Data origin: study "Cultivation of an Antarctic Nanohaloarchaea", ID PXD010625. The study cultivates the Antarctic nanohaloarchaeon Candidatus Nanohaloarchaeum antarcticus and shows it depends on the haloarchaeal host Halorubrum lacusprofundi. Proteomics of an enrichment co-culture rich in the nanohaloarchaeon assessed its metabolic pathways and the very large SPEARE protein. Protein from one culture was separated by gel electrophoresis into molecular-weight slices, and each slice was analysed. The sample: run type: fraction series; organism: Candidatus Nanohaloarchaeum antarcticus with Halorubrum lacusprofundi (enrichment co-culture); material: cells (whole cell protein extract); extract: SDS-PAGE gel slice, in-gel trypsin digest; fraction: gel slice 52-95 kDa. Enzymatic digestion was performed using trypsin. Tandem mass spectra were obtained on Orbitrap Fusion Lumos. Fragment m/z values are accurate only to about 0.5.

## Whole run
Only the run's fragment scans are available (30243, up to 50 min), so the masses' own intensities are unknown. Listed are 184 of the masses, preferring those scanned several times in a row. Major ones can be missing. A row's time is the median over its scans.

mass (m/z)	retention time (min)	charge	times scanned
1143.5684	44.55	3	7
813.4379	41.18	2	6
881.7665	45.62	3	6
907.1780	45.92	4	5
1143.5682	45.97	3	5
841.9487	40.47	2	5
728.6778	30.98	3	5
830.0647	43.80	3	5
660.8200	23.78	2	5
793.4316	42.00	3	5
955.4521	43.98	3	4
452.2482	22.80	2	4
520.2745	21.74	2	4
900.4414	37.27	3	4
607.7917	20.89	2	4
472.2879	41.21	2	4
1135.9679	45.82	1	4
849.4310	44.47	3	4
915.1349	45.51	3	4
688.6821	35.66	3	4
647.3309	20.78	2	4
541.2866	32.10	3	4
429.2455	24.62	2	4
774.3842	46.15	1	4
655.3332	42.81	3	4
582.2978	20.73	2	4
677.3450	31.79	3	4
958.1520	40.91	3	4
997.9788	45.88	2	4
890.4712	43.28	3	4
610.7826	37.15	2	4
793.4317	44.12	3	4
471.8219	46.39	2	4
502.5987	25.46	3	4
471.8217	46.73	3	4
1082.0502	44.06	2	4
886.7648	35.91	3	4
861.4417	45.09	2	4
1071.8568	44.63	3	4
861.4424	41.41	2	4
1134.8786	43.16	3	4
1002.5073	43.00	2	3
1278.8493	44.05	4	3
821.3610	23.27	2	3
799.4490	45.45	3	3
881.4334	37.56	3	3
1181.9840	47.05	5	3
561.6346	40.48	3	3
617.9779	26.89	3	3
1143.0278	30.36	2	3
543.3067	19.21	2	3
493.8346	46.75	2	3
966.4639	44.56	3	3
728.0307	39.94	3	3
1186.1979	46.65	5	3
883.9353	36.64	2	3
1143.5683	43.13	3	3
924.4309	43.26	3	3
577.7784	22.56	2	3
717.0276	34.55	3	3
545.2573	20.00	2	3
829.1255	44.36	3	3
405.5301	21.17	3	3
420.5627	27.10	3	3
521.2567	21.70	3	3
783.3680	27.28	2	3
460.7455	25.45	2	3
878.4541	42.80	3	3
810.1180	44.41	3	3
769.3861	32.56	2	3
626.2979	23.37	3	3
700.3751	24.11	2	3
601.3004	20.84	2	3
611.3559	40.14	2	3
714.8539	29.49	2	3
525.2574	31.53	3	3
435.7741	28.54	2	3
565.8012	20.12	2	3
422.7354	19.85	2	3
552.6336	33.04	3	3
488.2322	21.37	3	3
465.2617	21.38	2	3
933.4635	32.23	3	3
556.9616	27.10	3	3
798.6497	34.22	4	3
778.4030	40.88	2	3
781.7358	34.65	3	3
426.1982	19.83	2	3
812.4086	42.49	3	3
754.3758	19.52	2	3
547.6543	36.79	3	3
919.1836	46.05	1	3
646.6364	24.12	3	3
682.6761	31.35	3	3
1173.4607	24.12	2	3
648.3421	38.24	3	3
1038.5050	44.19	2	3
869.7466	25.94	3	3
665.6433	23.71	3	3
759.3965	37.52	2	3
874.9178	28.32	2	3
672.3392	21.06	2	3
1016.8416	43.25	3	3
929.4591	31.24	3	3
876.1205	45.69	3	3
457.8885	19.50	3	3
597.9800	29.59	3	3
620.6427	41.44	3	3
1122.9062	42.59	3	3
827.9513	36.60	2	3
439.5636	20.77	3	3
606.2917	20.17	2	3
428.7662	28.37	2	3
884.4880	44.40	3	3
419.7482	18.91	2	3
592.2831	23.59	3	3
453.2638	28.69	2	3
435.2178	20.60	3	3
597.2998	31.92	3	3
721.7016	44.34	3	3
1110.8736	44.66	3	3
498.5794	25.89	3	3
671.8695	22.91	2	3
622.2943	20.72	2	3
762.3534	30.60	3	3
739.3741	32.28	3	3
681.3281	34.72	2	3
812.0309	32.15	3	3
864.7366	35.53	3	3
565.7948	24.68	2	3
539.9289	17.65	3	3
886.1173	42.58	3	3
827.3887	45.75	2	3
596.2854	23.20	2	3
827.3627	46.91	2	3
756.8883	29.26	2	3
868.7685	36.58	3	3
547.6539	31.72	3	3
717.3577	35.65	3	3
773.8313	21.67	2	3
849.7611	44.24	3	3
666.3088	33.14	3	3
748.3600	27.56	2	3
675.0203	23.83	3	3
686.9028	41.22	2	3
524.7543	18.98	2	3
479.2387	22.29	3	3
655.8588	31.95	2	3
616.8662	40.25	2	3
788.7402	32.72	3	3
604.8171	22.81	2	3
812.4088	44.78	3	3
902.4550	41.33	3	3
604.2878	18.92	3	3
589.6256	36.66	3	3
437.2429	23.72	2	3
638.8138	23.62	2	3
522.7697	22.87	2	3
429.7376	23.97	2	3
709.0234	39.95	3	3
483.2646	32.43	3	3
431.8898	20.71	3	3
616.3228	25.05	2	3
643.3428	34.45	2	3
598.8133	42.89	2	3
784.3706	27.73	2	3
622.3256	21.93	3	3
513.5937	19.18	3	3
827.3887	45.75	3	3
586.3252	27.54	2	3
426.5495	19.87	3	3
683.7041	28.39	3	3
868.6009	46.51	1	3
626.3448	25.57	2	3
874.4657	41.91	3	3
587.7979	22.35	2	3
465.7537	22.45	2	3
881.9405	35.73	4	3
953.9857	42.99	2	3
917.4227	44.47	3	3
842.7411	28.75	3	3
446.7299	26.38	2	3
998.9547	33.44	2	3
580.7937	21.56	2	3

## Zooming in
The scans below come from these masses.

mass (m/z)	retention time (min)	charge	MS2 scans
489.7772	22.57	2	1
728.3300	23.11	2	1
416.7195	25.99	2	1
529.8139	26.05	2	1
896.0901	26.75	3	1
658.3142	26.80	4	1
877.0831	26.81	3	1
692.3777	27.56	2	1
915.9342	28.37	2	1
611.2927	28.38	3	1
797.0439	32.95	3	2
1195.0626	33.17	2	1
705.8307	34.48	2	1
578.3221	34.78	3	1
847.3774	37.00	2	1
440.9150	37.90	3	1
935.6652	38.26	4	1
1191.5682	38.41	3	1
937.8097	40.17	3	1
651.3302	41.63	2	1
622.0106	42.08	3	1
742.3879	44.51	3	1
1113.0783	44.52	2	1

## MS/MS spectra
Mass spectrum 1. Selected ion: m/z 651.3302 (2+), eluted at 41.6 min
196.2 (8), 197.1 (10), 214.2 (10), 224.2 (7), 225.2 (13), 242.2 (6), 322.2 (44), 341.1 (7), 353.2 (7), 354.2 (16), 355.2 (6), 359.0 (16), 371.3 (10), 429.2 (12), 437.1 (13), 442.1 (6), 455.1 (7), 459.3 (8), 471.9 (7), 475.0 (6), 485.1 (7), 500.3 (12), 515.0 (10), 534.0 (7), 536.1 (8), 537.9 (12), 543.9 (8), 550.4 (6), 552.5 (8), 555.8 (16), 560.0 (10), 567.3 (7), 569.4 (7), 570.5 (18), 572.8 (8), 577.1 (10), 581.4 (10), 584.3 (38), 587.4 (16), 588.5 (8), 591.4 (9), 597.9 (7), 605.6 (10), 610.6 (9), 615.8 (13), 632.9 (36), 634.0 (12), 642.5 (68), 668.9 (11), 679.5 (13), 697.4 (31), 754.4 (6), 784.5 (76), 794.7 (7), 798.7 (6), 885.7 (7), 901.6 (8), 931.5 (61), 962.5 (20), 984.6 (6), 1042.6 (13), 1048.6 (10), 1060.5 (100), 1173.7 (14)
Putative peptide: QLEFSLFDFR
Estimated confidence: near certain
Other possibilities: none found
Fragment assignments:
mz,ion
214.2,a(2)
224.2,b(2)-H2O
225.2,b(2)-NH3
242.2,b(2)
322.2,y(2)
353.2,b(3)-H2O
354.2,b(3)-NH3
371.3,b(3)
500.3,b(4)-H2O
567.3,y(4)-NH3
584.3,y(4)
587.4,y(9) 2+ or b(5)-H2O
642.5,prec-H2O 2+
679.5,y(5)-H2O
697.4,y(5)
784.5,y(6)
931.5,y(7)
962.5,b(8)-H2O
1042.6,y(8)-H2O
1060.5,y(8)
1173.7,y(9)

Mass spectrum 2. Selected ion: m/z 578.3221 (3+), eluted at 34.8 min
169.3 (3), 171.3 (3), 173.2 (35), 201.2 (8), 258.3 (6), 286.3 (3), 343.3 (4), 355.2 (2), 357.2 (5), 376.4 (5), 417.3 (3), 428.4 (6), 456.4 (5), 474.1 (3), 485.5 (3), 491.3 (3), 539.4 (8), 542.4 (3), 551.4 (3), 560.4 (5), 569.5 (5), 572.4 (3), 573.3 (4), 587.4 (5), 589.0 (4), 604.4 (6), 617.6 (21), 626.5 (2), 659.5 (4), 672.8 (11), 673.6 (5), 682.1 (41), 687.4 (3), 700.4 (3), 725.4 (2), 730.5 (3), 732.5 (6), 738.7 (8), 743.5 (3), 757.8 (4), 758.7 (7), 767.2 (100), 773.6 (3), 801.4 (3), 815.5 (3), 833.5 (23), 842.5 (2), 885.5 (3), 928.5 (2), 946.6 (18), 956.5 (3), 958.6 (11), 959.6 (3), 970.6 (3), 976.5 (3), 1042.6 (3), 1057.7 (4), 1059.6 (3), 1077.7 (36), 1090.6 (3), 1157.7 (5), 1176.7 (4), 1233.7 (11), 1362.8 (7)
Putative peptide: SIGIEGVMITKLDGTAK
Estimated confidence: near certain
Other possibilities: none found
Fragment assignments:
mz,ion
173.2,a(2)
201.2,b(2)
258.3,b(3)
343.3,a(4)
376.4,y(4)
417.3,y(8) 2+
491.3,y(5)
587.4,y(6)-NH3
589.0,y(11) 2+
604.4,y(6)
617.6,y(12) 2+
672.8,y(13)-H2O 2+
682.1,y(13) 2+
732.5,y(7)
738.7,y(14) 2+
767.2,y(15) 2+
833.5,y(8)
946.6,y(9)
1059.6,y(10)-H2O
1077.7,y(10)
1176.7,y(11)
1233.7,y(12)
1362.8,y(13)

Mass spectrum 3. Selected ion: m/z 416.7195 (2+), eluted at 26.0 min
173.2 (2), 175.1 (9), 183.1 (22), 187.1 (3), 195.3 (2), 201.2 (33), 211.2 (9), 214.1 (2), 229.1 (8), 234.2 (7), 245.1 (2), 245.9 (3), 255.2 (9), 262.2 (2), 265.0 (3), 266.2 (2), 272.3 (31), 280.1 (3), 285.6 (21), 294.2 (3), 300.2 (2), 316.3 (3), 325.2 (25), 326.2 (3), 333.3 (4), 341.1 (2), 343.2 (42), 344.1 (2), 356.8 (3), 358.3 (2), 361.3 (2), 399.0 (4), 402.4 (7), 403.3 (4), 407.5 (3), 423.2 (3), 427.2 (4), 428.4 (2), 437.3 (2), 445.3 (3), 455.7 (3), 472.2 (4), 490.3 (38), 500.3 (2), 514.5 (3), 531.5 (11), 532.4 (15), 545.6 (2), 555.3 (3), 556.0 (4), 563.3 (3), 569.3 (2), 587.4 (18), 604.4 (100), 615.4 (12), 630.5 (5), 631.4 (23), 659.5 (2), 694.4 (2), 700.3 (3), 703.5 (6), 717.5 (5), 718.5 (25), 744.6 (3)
Putative peptide: EVNFAPR
Estimated confidence: near certain
Other possibilities: none found
Fragment assignments:
mz,ion
175.1,y(1)
201.2,a(2)
211.2,b(2)-H2O
229.1,b(2)
255.2,y(2)-NH3
272.3,y(2)
325.2,b(3)-H2O or y(3)-H2O
343.2,y(3) or b(3)
472.2,b(4)-H2O
490.3,y(4)
587.4,y(5)-NH3
604.4,y(5)
703.5,y(6)

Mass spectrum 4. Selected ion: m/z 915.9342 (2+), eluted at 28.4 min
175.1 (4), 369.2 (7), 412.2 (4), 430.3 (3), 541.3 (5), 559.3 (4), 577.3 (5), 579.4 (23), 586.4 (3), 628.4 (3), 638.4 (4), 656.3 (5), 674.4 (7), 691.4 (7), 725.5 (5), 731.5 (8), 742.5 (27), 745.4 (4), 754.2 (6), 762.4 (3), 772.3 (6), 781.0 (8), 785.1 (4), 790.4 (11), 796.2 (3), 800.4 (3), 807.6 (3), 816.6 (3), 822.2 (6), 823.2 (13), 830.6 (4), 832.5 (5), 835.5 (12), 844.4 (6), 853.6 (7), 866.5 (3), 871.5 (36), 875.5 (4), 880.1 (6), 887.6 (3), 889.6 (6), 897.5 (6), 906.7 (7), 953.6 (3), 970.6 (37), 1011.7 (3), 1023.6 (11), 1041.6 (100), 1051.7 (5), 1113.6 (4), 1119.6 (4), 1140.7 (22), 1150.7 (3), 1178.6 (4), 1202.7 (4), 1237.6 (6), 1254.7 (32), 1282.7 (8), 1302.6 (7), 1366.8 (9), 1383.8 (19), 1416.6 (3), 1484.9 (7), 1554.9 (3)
Putative peptide: DGSSTENVAVEYPIGHR
Estimated confidence: near certain
Other possibilities: none found
Fragment assignments:
mz,ion
175.1,y(1)
369.2,y(3)
430.3,b(5)-H2O
559.3,b(6)-H2O
577.3,b(6)
579.4,y(5)
674.4,b(7)-NH3
691.4,b(7)
725.5,y(6)-NH3
742.5,y(6)
762.4,a(8)
772.3,b(8)-H2O
790.4,b(8)
844.4,b(9)-NH3
853.6,y(7)-H2O
871.5,y(7)
953.6,y(8)-NH3
970.6,y(8)
1023.6,y(9)-H2O
1041.6,y(9)
1140.7,y(10)
1237.6,y(11)-NH3
1254.7,y(11)
1366.8,y(12)-NH3
1383.8,y(12)
1484.9,y(13)
1554.9,y(14)-NH3

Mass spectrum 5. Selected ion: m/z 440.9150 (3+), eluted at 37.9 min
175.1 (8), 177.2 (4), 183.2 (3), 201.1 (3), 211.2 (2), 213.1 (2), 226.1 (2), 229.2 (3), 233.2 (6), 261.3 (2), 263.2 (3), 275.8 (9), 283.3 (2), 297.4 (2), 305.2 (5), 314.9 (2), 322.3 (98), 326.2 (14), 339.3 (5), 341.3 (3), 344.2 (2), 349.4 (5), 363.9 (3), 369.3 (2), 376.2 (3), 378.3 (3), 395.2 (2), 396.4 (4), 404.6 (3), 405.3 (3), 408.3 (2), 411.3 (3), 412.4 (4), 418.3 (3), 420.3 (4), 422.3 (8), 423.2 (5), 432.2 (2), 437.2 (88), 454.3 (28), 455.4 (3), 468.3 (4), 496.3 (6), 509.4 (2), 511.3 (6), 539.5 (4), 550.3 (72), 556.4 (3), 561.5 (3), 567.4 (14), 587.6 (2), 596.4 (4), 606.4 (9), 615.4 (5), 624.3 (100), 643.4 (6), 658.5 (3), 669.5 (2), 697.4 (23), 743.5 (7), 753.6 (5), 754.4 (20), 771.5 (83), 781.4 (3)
Putative peptide: KPLDLGFLDFR
Estimated confidence: near certain
Other possibilities: none found
Fragment assignments:
mz,ion
175.1,y(1)
226.1,b(2)
275.8,y(4) 2+ or b(5)-NH3 2+
305.2,y(2)-NH3
322.3,y(2)
339.3,b(3)
437.2,y(3)
454.3,b(4)
455.4,b(4) 13C
550.3,y(4)
567.4,b(5)
606.4,b(6)-H2O
624.3,b(6)
697.4,y(5)
754.4,y(6)
771.5,b(7)

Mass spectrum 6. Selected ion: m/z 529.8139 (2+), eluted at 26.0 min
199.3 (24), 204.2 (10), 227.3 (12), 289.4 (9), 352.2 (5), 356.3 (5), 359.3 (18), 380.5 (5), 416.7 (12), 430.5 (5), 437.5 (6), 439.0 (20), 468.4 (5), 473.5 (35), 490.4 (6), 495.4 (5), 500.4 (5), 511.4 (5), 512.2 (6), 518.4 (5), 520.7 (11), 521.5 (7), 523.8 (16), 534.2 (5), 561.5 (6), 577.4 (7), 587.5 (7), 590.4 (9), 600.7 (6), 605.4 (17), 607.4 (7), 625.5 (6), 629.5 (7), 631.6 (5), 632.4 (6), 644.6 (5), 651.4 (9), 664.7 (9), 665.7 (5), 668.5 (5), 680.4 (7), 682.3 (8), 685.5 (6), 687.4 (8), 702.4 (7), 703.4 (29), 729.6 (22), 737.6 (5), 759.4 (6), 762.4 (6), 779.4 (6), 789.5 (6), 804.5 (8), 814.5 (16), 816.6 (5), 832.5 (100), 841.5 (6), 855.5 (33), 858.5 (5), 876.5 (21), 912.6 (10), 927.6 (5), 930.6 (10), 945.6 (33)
Putative peptide: LLELRTEGK
Estimated confidence: near certain
Other possibilities: none found
Fragment assignments:
mz,ion
199.3,a(2)
204.2,y(2)
227.3,b(2)
352.2,y(6) 2+
356.3,b(3)
416.7,y(7) 2+
473.5,y(8) 2+
520.7,prec-H2O 2+
590.4,y(5)
607.4,b(5)-H2O
625.5,b(5)
685.5,y(6)-H2O
703.4,y(6)
814.5,y(7)-H2O
832.5,y(7)
855.5,b(7)
912.6,b(8)
927.6,y(8)-H2O
945.6,y(8)

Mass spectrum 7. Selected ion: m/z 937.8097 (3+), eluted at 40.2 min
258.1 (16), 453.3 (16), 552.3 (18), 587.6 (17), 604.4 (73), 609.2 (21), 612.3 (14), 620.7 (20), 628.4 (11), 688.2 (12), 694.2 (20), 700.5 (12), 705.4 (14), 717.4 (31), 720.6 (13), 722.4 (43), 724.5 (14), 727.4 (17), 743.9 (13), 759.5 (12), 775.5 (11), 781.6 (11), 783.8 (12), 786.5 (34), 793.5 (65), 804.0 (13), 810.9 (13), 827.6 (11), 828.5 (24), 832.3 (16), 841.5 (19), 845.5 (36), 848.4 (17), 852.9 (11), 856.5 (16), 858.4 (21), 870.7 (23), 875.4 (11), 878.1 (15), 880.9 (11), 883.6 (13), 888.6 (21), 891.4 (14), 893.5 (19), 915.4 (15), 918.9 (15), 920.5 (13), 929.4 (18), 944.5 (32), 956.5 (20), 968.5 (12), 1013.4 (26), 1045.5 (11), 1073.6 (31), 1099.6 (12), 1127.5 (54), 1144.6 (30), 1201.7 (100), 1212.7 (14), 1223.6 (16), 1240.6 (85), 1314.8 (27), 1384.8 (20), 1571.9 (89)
Putative peptide: DHAEVGLAYGNLPC[Carbamidomethyl]IGAEVQLPFGGVK
Estimated confidence: near certain
Other possibilities: none found
Fragment assignments:
mz,ion
453.3,b(4)
552.3,b(5)
604.4,y(6)
609.2,b(6)
700.5,y(7)-NH3
717.4,y(7)
722.4,b(7)
786.5,y(15) 2+
793.5,b(8)
827.6,y(8)-H2O
828.5,y(8)-NH3
845.5,y(8)
944.5,y(9)
956.5,b(9)
1013.4,b(10)
1045.5,y(20) 2+
1073.6,y(10)
1127.5,b(11)
1144.6,y(11)
1201.7,y(12)
1223.6,b(12)-NH3
1240.6,b(12)
1314.8,y(13)
1571.9,y(15)

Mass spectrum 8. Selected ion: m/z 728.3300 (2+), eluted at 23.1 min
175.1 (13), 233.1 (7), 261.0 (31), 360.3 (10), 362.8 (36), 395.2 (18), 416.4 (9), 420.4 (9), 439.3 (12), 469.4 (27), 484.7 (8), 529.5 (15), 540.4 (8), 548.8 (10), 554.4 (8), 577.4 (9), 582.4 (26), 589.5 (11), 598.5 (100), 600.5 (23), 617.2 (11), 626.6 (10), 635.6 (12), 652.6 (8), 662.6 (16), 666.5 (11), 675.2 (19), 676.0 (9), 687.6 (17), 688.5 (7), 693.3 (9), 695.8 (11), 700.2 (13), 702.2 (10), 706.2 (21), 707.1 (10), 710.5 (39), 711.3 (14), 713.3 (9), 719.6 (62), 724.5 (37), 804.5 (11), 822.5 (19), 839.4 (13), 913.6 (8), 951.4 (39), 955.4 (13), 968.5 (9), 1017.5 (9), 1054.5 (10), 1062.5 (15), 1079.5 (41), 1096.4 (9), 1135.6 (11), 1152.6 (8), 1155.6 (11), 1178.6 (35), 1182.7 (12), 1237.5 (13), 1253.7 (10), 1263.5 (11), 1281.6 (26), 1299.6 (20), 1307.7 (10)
Putative peptide: MEVQEDERYTR
Estimated confidence: near certain
Other possibilities: none found
Fragment assignments:
mz,ion
175.1,y(1)
233.1,a(2)
261.0,b(2)
360.3,b(3)
362.8,y(5) 2+
420.4,y(6) 2+
439.3,y(3)
484.7,y(7) 2+
548.8,y(8) 2+
577.4,y(4)-H2O
598.5,y(9) 2+
617.2,b(5)
719.6,prec-H2O 2+
724.5,y(5)
822.5,y(6)-NH3
839.4,y(6)
968.5,y(7)
1017.5,b(8)
1079.5,y(8)-NH3
1096.4,y(8)
1178.6,y(9)-NH3
1263.5,b(10)-H2O
1281.6,b(10)
1307.7,y(10)-NH3

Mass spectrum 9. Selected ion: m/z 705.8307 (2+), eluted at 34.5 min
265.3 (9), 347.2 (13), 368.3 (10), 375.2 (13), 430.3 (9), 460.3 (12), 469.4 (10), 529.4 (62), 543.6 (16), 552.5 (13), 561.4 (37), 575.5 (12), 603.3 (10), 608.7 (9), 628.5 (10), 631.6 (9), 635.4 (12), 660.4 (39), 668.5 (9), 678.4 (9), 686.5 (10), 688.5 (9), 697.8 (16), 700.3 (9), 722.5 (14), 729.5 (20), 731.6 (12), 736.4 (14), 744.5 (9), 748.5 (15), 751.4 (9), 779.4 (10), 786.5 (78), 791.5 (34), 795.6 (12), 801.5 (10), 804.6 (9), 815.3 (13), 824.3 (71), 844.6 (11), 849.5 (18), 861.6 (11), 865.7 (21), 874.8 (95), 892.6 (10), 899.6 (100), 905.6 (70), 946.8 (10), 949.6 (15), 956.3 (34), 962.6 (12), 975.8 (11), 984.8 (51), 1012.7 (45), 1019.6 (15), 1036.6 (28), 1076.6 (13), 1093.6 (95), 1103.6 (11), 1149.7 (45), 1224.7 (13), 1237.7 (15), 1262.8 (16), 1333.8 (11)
Putative peptide: DAMGMNMVTIATR
Estimated confidence: near certain
Other possibilities: none found
Fragment assignments:
mz,ion
347.2,y(3)
375.2,b(4)
460.3,y(4)
561.4,y(5)
603.3,b(6)-NH3
660.4,y(6)
751.4,b(7)
791.5,y(7)
905.6,y(8)
1019.6,y(9)-NH3
1036.6,y(9)
1076.6,y(10)-NH3
1093.6,y(10)
1224.7,y(11)

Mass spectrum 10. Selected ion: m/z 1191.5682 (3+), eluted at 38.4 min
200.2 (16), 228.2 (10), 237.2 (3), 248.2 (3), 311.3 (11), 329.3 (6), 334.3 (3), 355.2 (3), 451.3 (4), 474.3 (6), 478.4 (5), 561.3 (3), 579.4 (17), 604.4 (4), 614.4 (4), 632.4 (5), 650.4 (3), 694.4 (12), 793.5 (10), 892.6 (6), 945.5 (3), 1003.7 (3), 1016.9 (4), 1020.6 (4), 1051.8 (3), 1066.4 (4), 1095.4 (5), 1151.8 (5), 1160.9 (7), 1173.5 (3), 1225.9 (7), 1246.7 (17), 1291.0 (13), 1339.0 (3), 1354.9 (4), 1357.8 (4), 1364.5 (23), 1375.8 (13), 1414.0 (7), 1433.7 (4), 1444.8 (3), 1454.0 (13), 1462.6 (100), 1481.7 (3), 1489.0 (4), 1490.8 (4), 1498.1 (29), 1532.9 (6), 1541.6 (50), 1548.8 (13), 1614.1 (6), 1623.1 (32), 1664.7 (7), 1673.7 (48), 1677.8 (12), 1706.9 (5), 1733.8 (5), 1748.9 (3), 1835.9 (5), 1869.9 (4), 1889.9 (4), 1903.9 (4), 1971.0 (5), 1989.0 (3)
Putative peptide: NITYSAPVFMEMSIVRGGEDEPEQVVDTTETK
Estimated confidence: near certain
Other possibilities: none found
Fragment assignments:
mz,ion
200.2,a(2)
228.2,b(2)
248.2,y(2)
311.3,b(3)-H2O
329.3,b(3)
474.3,b(4)-H2O
478.4,y(4)
579.4,y(5) or b(5)
632.4,b(6)-H2O
650.4,b(6)
694.4,y(6)
793.5,y(7)
892.6,y(8)
945.5,y(17) 2+
1020.6,y(9)
1051.8,y(19) 2+
1095.4,y(20) 2+
1151.8,y(21)-H2O 2+
1160.9,y(21) 2+
1246.7,y(11)
1291.0,y(23) 2+
1357.8,y(12)-H2O
1364.5,y(24) 2+
1375.8,y(12)
1414.0,y(25) 2+
1454.0,y(26)-NH3 2+
1462.6,y(26) 2+
1490.8,y(13)
1498.1,y(27) 2+ or b(27) 2+
1541.6,y(28) 2+
1623.1,y(29) 2+
1673.7,y(30) 2+
1733.8,y(16)
1889.9,y(17)
1971.0,y(18)-H2O
1989.0,y(18)

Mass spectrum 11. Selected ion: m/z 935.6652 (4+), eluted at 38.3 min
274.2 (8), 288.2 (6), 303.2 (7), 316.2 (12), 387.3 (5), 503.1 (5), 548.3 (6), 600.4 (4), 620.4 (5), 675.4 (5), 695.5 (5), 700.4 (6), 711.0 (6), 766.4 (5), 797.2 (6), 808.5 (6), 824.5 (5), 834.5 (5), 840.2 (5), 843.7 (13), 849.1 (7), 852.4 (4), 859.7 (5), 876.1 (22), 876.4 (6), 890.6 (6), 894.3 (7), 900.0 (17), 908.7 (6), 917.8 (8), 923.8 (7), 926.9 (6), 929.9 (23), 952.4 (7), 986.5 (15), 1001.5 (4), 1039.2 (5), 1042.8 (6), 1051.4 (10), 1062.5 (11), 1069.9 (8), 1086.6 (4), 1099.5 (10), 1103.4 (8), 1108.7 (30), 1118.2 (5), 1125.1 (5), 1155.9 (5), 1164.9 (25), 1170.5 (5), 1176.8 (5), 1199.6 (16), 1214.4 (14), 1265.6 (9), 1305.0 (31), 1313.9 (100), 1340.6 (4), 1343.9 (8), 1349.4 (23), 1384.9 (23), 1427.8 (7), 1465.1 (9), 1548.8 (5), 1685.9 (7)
Putative peptide: AEDVSYFC[Carbamidomethyl]AAPTVLNMLGDHYADHGGATTGDNDVR
Estimated confidence: near certain
Other possibilities: none found
Fragment assignments:
mz,ion
274.2,y(2)
288.2,a(3)
316.2,b(3)
675.4,y(6)
843.7,y(16) 2+ or y(24) 3+
876.1,y(25) 3+
900.0,y(26) 3+
929.9,y(18) 2+
1051.4,y(20) 2+
1062.5,y(11)
1099.5,y(21)-H2O 2+
1108.7,y(21) 2+
1164.9,y(22) 2+
1199.6,y(12)
1214.4,y(23) 2+
1305.0,y(25)-H2O 2+ or y(25)-NH3 2+
1313.9,y(25) 2+
1349.4,y(26) 2+
1384.9,y(27) 2+
1465.1,y(28) 2+
1548.8,y(15)
1685.9,y(16)

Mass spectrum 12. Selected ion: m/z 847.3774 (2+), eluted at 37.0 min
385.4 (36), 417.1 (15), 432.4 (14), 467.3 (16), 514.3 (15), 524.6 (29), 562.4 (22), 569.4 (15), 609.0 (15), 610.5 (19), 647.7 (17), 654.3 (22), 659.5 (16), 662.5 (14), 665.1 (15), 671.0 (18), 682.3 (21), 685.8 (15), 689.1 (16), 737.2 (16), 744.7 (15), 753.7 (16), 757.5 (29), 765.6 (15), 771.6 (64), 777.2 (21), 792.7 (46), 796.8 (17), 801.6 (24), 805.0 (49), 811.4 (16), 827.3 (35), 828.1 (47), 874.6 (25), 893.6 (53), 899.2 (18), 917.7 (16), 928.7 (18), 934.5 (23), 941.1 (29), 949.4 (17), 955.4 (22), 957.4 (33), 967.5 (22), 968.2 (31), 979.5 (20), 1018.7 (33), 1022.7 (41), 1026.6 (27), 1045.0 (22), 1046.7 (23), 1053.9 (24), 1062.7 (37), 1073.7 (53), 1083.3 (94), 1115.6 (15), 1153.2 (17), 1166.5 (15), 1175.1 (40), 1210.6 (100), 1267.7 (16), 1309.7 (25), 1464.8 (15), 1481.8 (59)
Putative peptide: unassigned

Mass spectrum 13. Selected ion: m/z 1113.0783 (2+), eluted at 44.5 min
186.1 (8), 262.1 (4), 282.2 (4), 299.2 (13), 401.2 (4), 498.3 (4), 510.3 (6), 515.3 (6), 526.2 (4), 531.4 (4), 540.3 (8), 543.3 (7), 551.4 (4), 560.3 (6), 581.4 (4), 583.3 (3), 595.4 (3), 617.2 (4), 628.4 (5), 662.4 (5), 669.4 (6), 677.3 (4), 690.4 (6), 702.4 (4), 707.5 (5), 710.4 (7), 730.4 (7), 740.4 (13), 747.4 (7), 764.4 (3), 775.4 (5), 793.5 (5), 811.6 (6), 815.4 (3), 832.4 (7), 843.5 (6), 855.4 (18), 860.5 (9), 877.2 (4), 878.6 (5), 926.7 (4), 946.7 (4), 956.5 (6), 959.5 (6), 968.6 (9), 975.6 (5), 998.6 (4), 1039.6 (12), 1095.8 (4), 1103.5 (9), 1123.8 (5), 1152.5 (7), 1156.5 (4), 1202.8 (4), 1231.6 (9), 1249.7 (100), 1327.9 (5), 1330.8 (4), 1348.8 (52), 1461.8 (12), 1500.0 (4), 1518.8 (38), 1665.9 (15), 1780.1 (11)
Putative peptide: ANLFNFGIVPLAIDAETYEK
Estimated confidence: near certain
Other possibilities: none found
Fragment assignments:
mz,ion
186.1,b(2)
282.2,b(3)-NH3
299.2,b(3)
540.3,y(4)
543.3,b(5)-NH3
560.3,b(5)
669.4,y(5)
690.4,b(6)-NH3
740.4,y(6)
747.4,b(7)-NH3
764.4,b(7)
855.4,y(7)
860.5,b(8)-NH3
959.5,b(9)-NH3
968.6,y(8)
1039.6,y(9)
1152.5,y(10)
1231.6,y(11)-H2O
1249.7,y(11)
1330.8,y(12)-H2O
1348.8,y(12)
1461.8,y(13)
1518.8,y(14)
1665.9,y(15)
1780.1,y(16)

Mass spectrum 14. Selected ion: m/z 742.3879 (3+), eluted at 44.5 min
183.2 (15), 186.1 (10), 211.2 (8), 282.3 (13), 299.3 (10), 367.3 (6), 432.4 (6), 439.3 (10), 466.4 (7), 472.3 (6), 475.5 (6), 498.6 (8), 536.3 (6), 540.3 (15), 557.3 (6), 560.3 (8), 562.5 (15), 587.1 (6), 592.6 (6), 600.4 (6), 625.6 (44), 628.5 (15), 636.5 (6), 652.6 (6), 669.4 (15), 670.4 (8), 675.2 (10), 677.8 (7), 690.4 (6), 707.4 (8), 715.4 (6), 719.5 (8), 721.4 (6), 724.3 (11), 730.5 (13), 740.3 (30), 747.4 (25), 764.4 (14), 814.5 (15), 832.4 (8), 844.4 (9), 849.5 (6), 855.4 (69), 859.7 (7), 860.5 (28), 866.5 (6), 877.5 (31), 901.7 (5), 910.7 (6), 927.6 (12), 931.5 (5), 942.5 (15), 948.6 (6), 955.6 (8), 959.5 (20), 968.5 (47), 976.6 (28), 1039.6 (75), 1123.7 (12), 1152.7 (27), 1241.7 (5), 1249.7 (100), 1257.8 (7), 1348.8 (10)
Same neutral mass as scan 13, at another charge and at about the same time. Shared peaks include that scan's y(5), y(6), y(7), y(8), y(9), y(10), y(11) and y(12).
Putative peptide: ANLFNFGIVPLAIDAETYEK
Estimated confidence: near certain
Other possibilities: none found
Fragment assignments:
mz,ion
186.1,b(2)
299.3,b(3)
439.3,y(3)
540.3,y(4)
560.3,b(5)
625.6,y(11) 2+
669.4,y(5)
670.4,y(5) 13C
675.2,y(12) 2+
690.4,b(6)-NH3
707.4,b(6)
740.3,y(6)
747.4,b(7)-NH3
764.4,b(7)
849.5,a(8)
855.4,y(7)
860.5,b(8)-NH3
877.5,b(8)
948.6,a(9)
959.5,b(9)-NH3
968.5,y(8)
976.6,b(9)
1039.6,y(9)
1152.7,y(10)
1249.7,y(11)
1257.8,b(12)
1348.8,y(12)

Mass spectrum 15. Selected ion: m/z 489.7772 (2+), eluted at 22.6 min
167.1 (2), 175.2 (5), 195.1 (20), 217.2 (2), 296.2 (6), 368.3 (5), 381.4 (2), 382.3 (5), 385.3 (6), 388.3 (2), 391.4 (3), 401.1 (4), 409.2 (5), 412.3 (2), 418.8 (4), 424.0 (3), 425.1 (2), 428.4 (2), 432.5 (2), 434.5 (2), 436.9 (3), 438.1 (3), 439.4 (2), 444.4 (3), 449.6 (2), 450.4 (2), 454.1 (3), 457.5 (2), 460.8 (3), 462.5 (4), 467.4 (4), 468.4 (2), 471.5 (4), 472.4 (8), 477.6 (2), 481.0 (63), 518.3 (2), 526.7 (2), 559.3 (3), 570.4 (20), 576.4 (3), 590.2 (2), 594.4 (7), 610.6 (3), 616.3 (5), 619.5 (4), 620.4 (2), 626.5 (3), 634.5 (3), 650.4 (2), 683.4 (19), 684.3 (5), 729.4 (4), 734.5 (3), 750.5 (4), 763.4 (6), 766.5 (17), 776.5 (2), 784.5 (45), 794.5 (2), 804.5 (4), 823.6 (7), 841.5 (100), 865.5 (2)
Putative peptide: HGTIGQPLR
Estimated confidence: near certain
Other possibilities: none found
Fragment assignments:
mz,ion
167.1,a(2)
175.2,y(1)
195.1,b(2)
296.2,b(3)
385.3,y(3)
409.2,b(4)
481.0,prec-H2O 2+
570.4,y(5)
576.4,b(6)-H2O
594.4,b(6)
683.4,y(6)
684.3,y(6) 13C
766.5,y(7)-H2O
784.5,y(7)
804.5,b(8)
823.6,y(8)-H2O
841.5,y(8)

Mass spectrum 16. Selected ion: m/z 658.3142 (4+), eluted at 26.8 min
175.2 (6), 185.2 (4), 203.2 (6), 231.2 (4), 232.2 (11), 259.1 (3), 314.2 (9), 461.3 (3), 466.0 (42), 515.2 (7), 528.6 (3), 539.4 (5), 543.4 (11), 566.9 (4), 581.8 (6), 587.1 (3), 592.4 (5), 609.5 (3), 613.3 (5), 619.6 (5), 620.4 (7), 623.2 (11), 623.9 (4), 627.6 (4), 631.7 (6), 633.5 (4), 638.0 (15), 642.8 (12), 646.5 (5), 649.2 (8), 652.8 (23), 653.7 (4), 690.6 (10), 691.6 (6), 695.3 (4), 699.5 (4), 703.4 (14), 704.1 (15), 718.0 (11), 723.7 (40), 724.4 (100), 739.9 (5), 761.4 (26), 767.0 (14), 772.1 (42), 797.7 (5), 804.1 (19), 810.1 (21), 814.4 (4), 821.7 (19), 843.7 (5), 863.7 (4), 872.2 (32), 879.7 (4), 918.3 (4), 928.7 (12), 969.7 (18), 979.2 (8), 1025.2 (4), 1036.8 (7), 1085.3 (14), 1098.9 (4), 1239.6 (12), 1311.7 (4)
Putative peptide: TTEEPDTLTVHGSESDLRGASVDGR selected as M+1
Estimated confidence: near certain
Other possibilities: none found
Fragment assignments:
mz,ion
185.2,b(2)-H2O
203.2,b(2)
232.2,y(2)
314.2,b(3)-H2O
461.3,b(4)
466.0,y(9) 2+
566.9,y(11) 2+
703.4,y(14) 2+
723.7,y(21) 3+
767.0,y(22) 3+
772.1,y(15) 2+
810.1,y(23) 3+
821.7,y(16) 2+
872.2,y(17) 2+
928.7,y(18) 2+
979.2,y(19) 2+
1036.8,y(20) 2+
1085.3,y(21) 2+

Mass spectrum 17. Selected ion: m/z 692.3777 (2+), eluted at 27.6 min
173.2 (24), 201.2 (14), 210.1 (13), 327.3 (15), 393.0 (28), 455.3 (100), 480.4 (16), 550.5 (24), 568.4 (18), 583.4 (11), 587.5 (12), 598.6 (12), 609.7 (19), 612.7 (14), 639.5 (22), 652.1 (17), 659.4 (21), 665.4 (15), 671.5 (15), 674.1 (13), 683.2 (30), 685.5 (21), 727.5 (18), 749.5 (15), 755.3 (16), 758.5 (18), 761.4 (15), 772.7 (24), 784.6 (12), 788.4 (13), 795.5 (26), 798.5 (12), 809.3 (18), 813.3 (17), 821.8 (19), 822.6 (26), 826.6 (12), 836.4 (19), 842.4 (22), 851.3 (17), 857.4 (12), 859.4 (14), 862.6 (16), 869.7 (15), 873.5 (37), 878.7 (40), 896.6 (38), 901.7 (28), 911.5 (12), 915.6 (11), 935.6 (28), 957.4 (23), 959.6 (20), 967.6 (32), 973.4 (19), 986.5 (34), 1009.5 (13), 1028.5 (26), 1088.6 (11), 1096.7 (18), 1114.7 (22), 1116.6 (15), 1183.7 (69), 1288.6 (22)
Putative peptide: TVSEATGVALPPNK
Estimated confidence: near certain
Other possibilities: none found
Fragment assignments:
mz,ion
173.2,a(2)
201.2,b(2)
455.3,y(4)
568.4,y(5)
639.5,y(6)
788.4,a(9)
795.5,y(8)
798.5,b(9)-H2O
896.6,y(9)
911.5,b(10)-H2O
967.6,y(10)
1096.7,y(11)
1183.7,y(12)

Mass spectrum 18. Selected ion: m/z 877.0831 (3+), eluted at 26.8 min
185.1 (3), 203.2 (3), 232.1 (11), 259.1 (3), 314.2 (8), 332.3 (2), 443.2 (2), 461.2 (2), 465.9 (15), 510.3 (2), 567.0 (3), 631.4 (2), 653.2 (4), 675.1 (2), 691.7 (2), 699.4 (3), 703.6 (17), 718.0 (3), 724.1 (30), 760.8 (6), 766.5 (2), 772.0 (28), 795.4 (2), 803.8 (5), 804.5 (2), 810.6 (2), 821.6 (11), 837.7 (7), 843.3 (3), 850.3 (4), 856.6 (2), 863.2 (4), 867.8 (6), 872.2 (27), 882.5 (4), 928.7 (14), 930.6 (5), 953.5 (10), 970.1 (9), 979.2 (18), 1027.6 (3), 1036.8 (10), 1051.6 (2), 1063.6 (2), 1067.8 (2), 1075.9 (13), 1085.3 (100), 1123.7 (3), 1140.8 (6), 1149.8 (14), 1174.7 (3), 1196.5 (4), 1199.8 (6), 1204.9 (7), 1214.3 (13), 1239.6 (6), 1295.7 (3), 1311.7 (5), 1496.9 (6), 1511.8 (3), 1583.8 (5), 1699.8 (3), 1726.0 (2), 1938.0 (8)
Putative peptide: TTEEPDTLTVHGSESDLRGASVDGR
Estimated confidence: near certain
Other possibilities: none found
Fragment assignments:
mz,ion
185.1,b(2)-H2O
203.2,b(2)
232.1,y(2)
314.2,b(3)-H2O
332.3,b(3)
443.2,b(4)-H2O
461.2,b(4)
465.9,y(9) 2+
567.0,y(11) 2+
653.2,y(19) 3+
675.1,y(13) 2+
703.6,y(14) 2+
724.1,y(21) 3+
772.0,y(15) 2+
821.6,y(16) 2+
850.3,b(16) 2+
872.2,y(17) 2+
928.7,y(18) 2+
930.6,y(9)
970.1,y(19)-H2O 2+
979.2,y(19) 2+
1036.8,y(20) 2+
1085.3,y(21) 2+
1140.8,y(22)-H2O 2+
1149.8,y(22) 2+
1196.5,a(11)
1199.8,b(23) 2+
1214.3,y(23) 2+
1699.8,b(16)

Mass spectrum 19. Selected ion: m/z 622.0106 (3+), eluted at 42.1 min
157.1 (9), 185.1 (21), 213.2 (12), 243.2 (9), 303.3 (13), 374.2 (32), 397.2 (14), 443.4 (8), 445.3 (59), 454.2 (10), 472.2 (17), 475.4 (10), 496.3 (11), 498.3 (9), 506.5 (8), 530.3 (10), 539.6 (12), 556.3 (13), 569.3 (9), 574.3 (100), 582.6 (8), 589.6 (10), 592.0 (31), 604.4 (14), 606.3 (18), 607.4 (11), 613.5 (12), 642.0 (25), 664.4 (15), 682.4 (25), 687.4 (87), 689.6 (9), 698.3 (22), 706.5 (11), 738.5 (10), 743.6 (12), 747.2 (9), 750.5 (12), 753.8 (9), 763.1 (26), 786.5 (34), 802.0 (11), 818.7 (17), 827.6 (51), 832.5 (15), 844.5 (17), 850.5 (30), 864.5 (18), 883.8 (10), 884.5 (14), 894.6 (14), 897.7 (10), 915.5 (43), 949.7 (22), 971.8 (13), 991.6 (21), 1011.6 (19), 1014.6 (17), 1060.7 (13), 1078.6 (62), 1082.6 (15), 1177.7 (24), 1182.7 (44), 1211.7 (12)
Putative peptide: ALTGEPLPAVEVLEAAAGR
Estimated confidence: near certain
Other possibilities: none found
Fragment assignments:
mz,ion
157.1,a(2) or y(1)-H2O
185.1,b(2)
303.3,y(3)
374.2,y(4)
445.3,y(5)
454.2,b(5)-H2O
472.2,b(5)
475.4,b(10) 2+
569.3,b(6)
574.3,y(6)
589.6,b(12) 2+
592.0,y(12) 2+
664.4,b(7)-H2O
682.4,b(7)
687.4,y(7)
786.5,y(8)
850.5,b(9)
915.5,y(9)
949.7,b(10)
1014.6,y(10)
1078.6,b(11)
1177.7,b(12)
1182.7,y(12)

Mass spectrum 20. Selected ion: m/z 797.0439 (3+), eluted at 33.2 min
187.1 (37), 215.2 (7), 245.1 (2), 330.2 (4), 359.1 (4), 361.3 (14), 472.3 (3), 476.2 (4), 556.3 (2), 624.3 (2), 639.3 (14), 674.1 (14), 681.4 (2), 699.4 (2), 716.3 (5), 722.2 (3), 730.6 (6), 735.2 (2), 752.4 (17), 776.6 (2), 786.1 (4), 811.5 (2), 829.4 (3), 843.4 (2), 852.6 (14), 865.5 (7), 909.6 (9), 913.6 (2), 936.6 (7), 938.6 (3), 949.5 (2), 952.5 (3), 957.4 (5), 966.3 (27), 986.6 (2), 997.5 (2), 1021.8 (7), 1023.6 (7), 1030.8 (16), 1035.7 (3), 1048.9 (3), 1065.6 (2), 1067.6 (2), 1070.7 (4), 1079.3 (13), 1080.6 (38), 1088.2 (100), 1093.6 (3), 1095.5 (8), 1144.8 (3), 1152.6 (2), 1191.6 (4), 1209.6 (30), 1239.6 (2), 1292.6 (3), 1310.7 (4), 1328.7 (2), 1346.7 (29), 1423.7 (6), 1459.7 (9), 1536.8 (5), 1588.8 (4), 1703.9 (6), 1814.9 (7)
Putative peptide: TIDENLDELHEGSAIIYDGER
Estimated confidence: near certain
Other possibilities: none found
Fragment assignments:
mz,ion
187.1,a(2)
215.2,b(2)
330.2,b(3)
361.3,y(3)
476.2,y(4)
556.3,b(5)-NH3
639.3,y(5)
674.1,y(12) 2+
730.6,y(13) 2+
752.4,y(6)
843.4,y(15)-H2O 2+
852.6,y(15) 2+
865.5,y(7)
936.6,y(8)
966.3,y(17) 2+
1023.6,y(9)
1030.8,y(18) 2+
1079.3,y(19)-H2O 2+
1080.6,y(10)
1088.2,y(19) 2+
1144.8,y(20) 2+
1191.6,y(11)-H2O
1209.6,y(11)
1292.6,b(11)-NH3
1328.7,y(12)-H2O
1346.7,y(12)
1459.7,y(13)
1588.8,y(14)
1703.9,y(15)

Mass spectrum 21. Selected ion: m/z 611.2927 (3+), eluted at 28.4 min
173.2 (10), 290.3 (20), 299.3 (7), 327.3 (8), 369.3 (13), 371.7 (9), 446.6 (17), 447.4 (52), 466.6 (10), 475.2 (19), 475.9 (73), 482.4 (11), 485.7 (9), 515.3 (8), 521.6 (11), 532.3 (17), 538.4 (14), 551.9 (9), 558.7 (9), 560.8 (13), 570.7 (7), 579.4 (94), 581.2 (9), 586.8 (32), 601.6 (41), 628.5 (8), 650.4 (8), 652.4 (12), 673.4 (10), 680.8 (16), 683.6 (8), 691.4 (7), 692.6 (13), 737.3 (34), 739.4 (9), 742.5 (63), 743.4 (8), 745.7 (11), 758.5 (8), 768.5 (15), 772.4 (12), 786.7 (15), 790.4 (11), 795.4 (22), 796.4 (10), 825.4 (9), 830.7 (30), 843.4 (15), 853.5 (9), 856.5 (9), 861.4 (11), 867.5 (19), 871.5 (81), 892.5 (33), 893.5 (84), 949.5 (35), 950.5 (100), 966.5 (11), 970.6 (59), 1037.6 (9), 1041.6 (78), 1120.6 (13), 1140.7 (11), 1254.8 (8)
Putative peptide: DGSSTENVAVEYPIGHR selected as M+1
Estimated confidence: near certain
Other possibilities: none found
Fragment assignments:
mz,ion
173.2,b(2)
290.3,y(5) 2+
369.3,y(3)
482.4,y(4)
485.7,y(8) 2+
521.6,y(9) 2+
570.7,y(10) 2+
579.4,y(5)
673.4,b(7)-H2O
691.4,b(7)
692.6,y(12) 2+
742.5,y(6)
743.4,y(6) 13C
772.4,b(8)-H2O
786.7,y(14) 2+
790.4,b(8)
843.4,b(9)-H2O
853.5,y(7)-H2O
861.4,b(9)
871.5,y(7)
970.6,y(8)
1041.6,y(9)
1140.7,y(10)
1254.8,y(11)

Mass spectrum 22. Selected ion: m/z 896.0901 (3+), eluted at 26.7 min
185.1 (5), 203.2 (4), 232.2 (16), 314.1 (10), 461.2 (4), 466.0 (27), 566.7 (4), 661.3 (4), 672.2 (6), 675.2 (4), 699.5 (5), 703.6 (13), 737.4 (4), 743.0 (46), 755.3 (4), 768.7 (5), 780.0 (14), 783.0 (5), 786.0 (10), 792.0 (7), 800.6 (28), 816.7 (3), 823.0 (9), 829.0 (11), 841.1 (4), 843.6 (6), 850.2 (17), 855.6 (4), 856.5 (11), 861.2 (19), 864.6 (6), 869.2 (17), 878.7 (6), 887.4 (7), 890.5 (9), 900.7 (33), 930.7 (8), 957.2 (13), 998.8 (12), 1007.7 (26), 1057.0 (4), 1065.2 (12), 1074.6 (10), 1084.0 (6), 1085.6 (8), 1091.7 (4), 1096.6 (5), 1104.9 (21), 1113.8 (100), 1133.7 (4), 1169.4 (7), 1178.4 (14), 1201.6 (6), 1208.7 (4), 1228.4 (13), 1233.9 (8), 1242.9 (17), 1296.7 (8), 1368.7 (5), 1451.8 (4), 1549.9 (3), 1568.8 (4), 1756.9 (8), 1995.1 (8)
Compared with scan 18, this peptide measures about 57.02 Da heavier. Shared peaks include that scan's b(2), b(4), y(2), y(9), y(9) 2+, y(13) 2+ and y(14) 2+. Moved by the same mass, divided by the ion's charge: that scan's b(16) to 1756.9, b(16) 2+ to 878.7, b(23) 2+ to 1228.4, y(15) 2+ to 800.6, y(16) 2+ to 850.2.
Putative peptide: TTEEPDTLTVH[Carbamidomethyl]GSESDLRGASVDGR
Estimated confidence: toss-up
Other possibilities: TTEEPDTLTVHGSE[Carbamidomethyl]SDLRGASVDGR, long shot; TTEEPDTLTVHGSESD[Carbamidomethyl]LRGASVDGR, long shot
The doubt is over which residue is modified.
Fragment assignments, taking the likeliest candidate:
mz,ion
185.1,b(2)-H2O
203.2,b(2)
232.2,y(2)
314.1,b(3)-H2O
461.2,b(4)
466.0,y(9) 2+
661.3,y(7)
672.2,y(19) 3+
675.2,y(13) 2+
703.6,y(14) 2+
743.0,y(21) 3+
786.0,y(22) 3+
800.6,y(15) 2+
823.0,y(23)-H2O 3+
829.0,y(23) 3+
841.1,y(16)-H2O 2+
850.2,y(16) 2+
878.7,b(16) 2+
887.4,b(8)
890.5,prec-H2O 3+
900.7,y(17) 2+
930.7,y(9)
957.2,y(18) 2+
998.8,y(19)-H2O 2+ or y(19)-NH3 2+
1007.7,y(19) 2+
1065.2,y(20) 2+
1104.9,y(21)-H2O 2+ or y(21)-NH3 2+
1113.8,y(21) 2+
1178.4,y(22) 2+
1228.4,b(23) 2+
1242.9,y(23) 2+
1756.9,b(16)

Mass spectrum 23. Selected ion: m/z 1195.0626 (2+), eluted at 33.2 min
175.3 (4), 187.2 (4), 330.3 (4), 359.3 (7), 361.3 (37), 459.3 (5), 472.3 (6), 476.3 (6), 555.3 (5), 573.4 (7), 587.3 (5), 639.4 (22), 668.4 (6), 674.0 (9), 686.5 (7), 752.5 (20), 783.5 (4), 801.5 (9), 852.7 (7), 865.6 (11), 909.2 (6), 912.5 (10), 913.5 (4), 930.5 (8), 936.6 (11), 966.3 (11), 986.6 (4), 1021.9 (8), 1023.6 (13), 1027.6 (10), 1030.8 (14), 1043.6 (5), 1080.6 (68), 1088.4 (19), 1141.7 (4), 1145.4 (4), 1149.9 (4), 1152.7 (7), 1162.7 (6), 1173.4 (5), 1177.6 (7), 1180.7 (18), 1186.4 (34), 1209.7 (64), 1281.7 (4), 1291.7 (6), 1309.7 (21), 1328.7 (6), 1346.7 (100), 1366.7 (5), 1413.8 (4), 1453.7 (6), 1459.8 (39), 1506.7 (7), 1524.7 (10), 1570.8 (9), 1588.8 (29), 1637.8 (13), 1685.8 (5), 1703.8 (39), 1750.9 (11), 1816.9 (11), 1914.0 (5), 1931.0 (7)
The same neutral mass as scan 20, at another charge and at about the same time. Shared peaks include scan 20's y(12) 2+, y(13), y(14), y(15), y(15) 2+, y(17) 2+, y(18) 2+ and y(19) 2+.
Putative peptide: TIDENLDELHEGSAIIYDGER
Estimated confidence: near certain
Other possibilities: none found
Fragment assignments:
mz,ion
175.3,y(1)
187.2,a(2)
330.3,b(3)
361.3,y(3)
476.3,y(4)
555.3,b(5)-H2O
573.4,b(5)
639.4,y(5)
668.4,b(6)-H2O
674.0,y(12) 2+
686.5,b(6)
752.5,y(6)
783.5,b(7)-H2O
801.5,b(7)
852.7,y(15) 2+
865.6,y(7)
909.2,y(16) 2+
912.5,b(8)-H2O
930.5,b(8)
936.6,y(8)
966.3,y(17) 2+
1023.6,y(9)
1030.8,y(18) 2+
1043.6,b(9)
1080.6,y(10)
1088.4,y(19) 2+
1152.7,a(10)
1162.7,b(10)-H2O
1180.7,b(10)
1186.4,prec-H2O 2+
1209.7,y(11)
1281.7,a(11)
1291.7,b(11)-H2O
1309.7,b(11)
1328.7,y(12)-H2O
1346.7,y(12)
1366.7,b(12)
1453.7,b(13)
1459.8,y(13)
1506.7,b(14)-H2O
1524.7,b(14)
1570.8,y(14)-H2O
1588.8,y(14)
1637.8,b(15)
1685.8,y(15)-H2O
1703.8,y(15)
1750.9,b(16)
1816.9,y(16)
1931.0,y(17)

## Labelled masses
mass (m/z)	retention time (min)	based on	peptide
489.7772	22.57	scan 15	HGTIGQPLR
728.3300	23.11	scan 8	MEVQEDERYTR
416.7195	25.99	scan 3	EVNFAPR
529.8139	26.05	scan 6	LLELRTEGK
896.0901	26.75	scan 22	TTEEPDTLTVH[Carbamidomethyl]GSESDLRGASVDGR (uncertain)
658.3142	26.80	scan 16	TTEEPDTLTVHGSESDLRGASVDGR selected as M+1
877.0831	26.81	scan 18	TTEEPDTLTVHGSESDLRGASVDGR
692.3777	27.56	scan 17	TVSEATGVALPPNK
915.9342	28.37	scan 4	DGSSTENVAVEYPIGHR
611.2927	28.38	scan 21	DGSSTENVAVEYPIGHR selected as M+1
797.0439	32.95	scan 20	TIDENLDELHEGSAIIYDGER
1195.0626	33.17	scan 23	TIDENLDELHEGSAIIYDGER
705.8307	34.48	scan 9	DAMGMNMVTIATR
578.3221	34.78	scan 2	SIGIEGVMITKLDGTAK
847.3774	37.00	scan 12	no label
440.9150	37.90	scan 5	KPLDLGFLDFR
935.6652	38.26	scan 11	AEDVSYFC[Carbamidomethyl]AAPTVLNMLGDHYADHGGATTGDNDVR
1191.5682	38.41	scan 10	NITYSAPVFMEMSIVRGGEDEPEQVVDTTETK
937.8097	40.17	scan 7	DHAEVGLAYGNLPC[Carbamidomethyl]IGAEVQLPFGGVK
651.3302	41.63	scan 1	QLEFSLFDFR
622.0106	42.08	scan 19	ALTGEPLPAVEVLEAAAGR
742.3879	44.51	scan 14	ANLFNFGIVPLAIDAETYEK
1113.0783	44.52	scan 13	ANLFNFGIVPLAIDAETYEK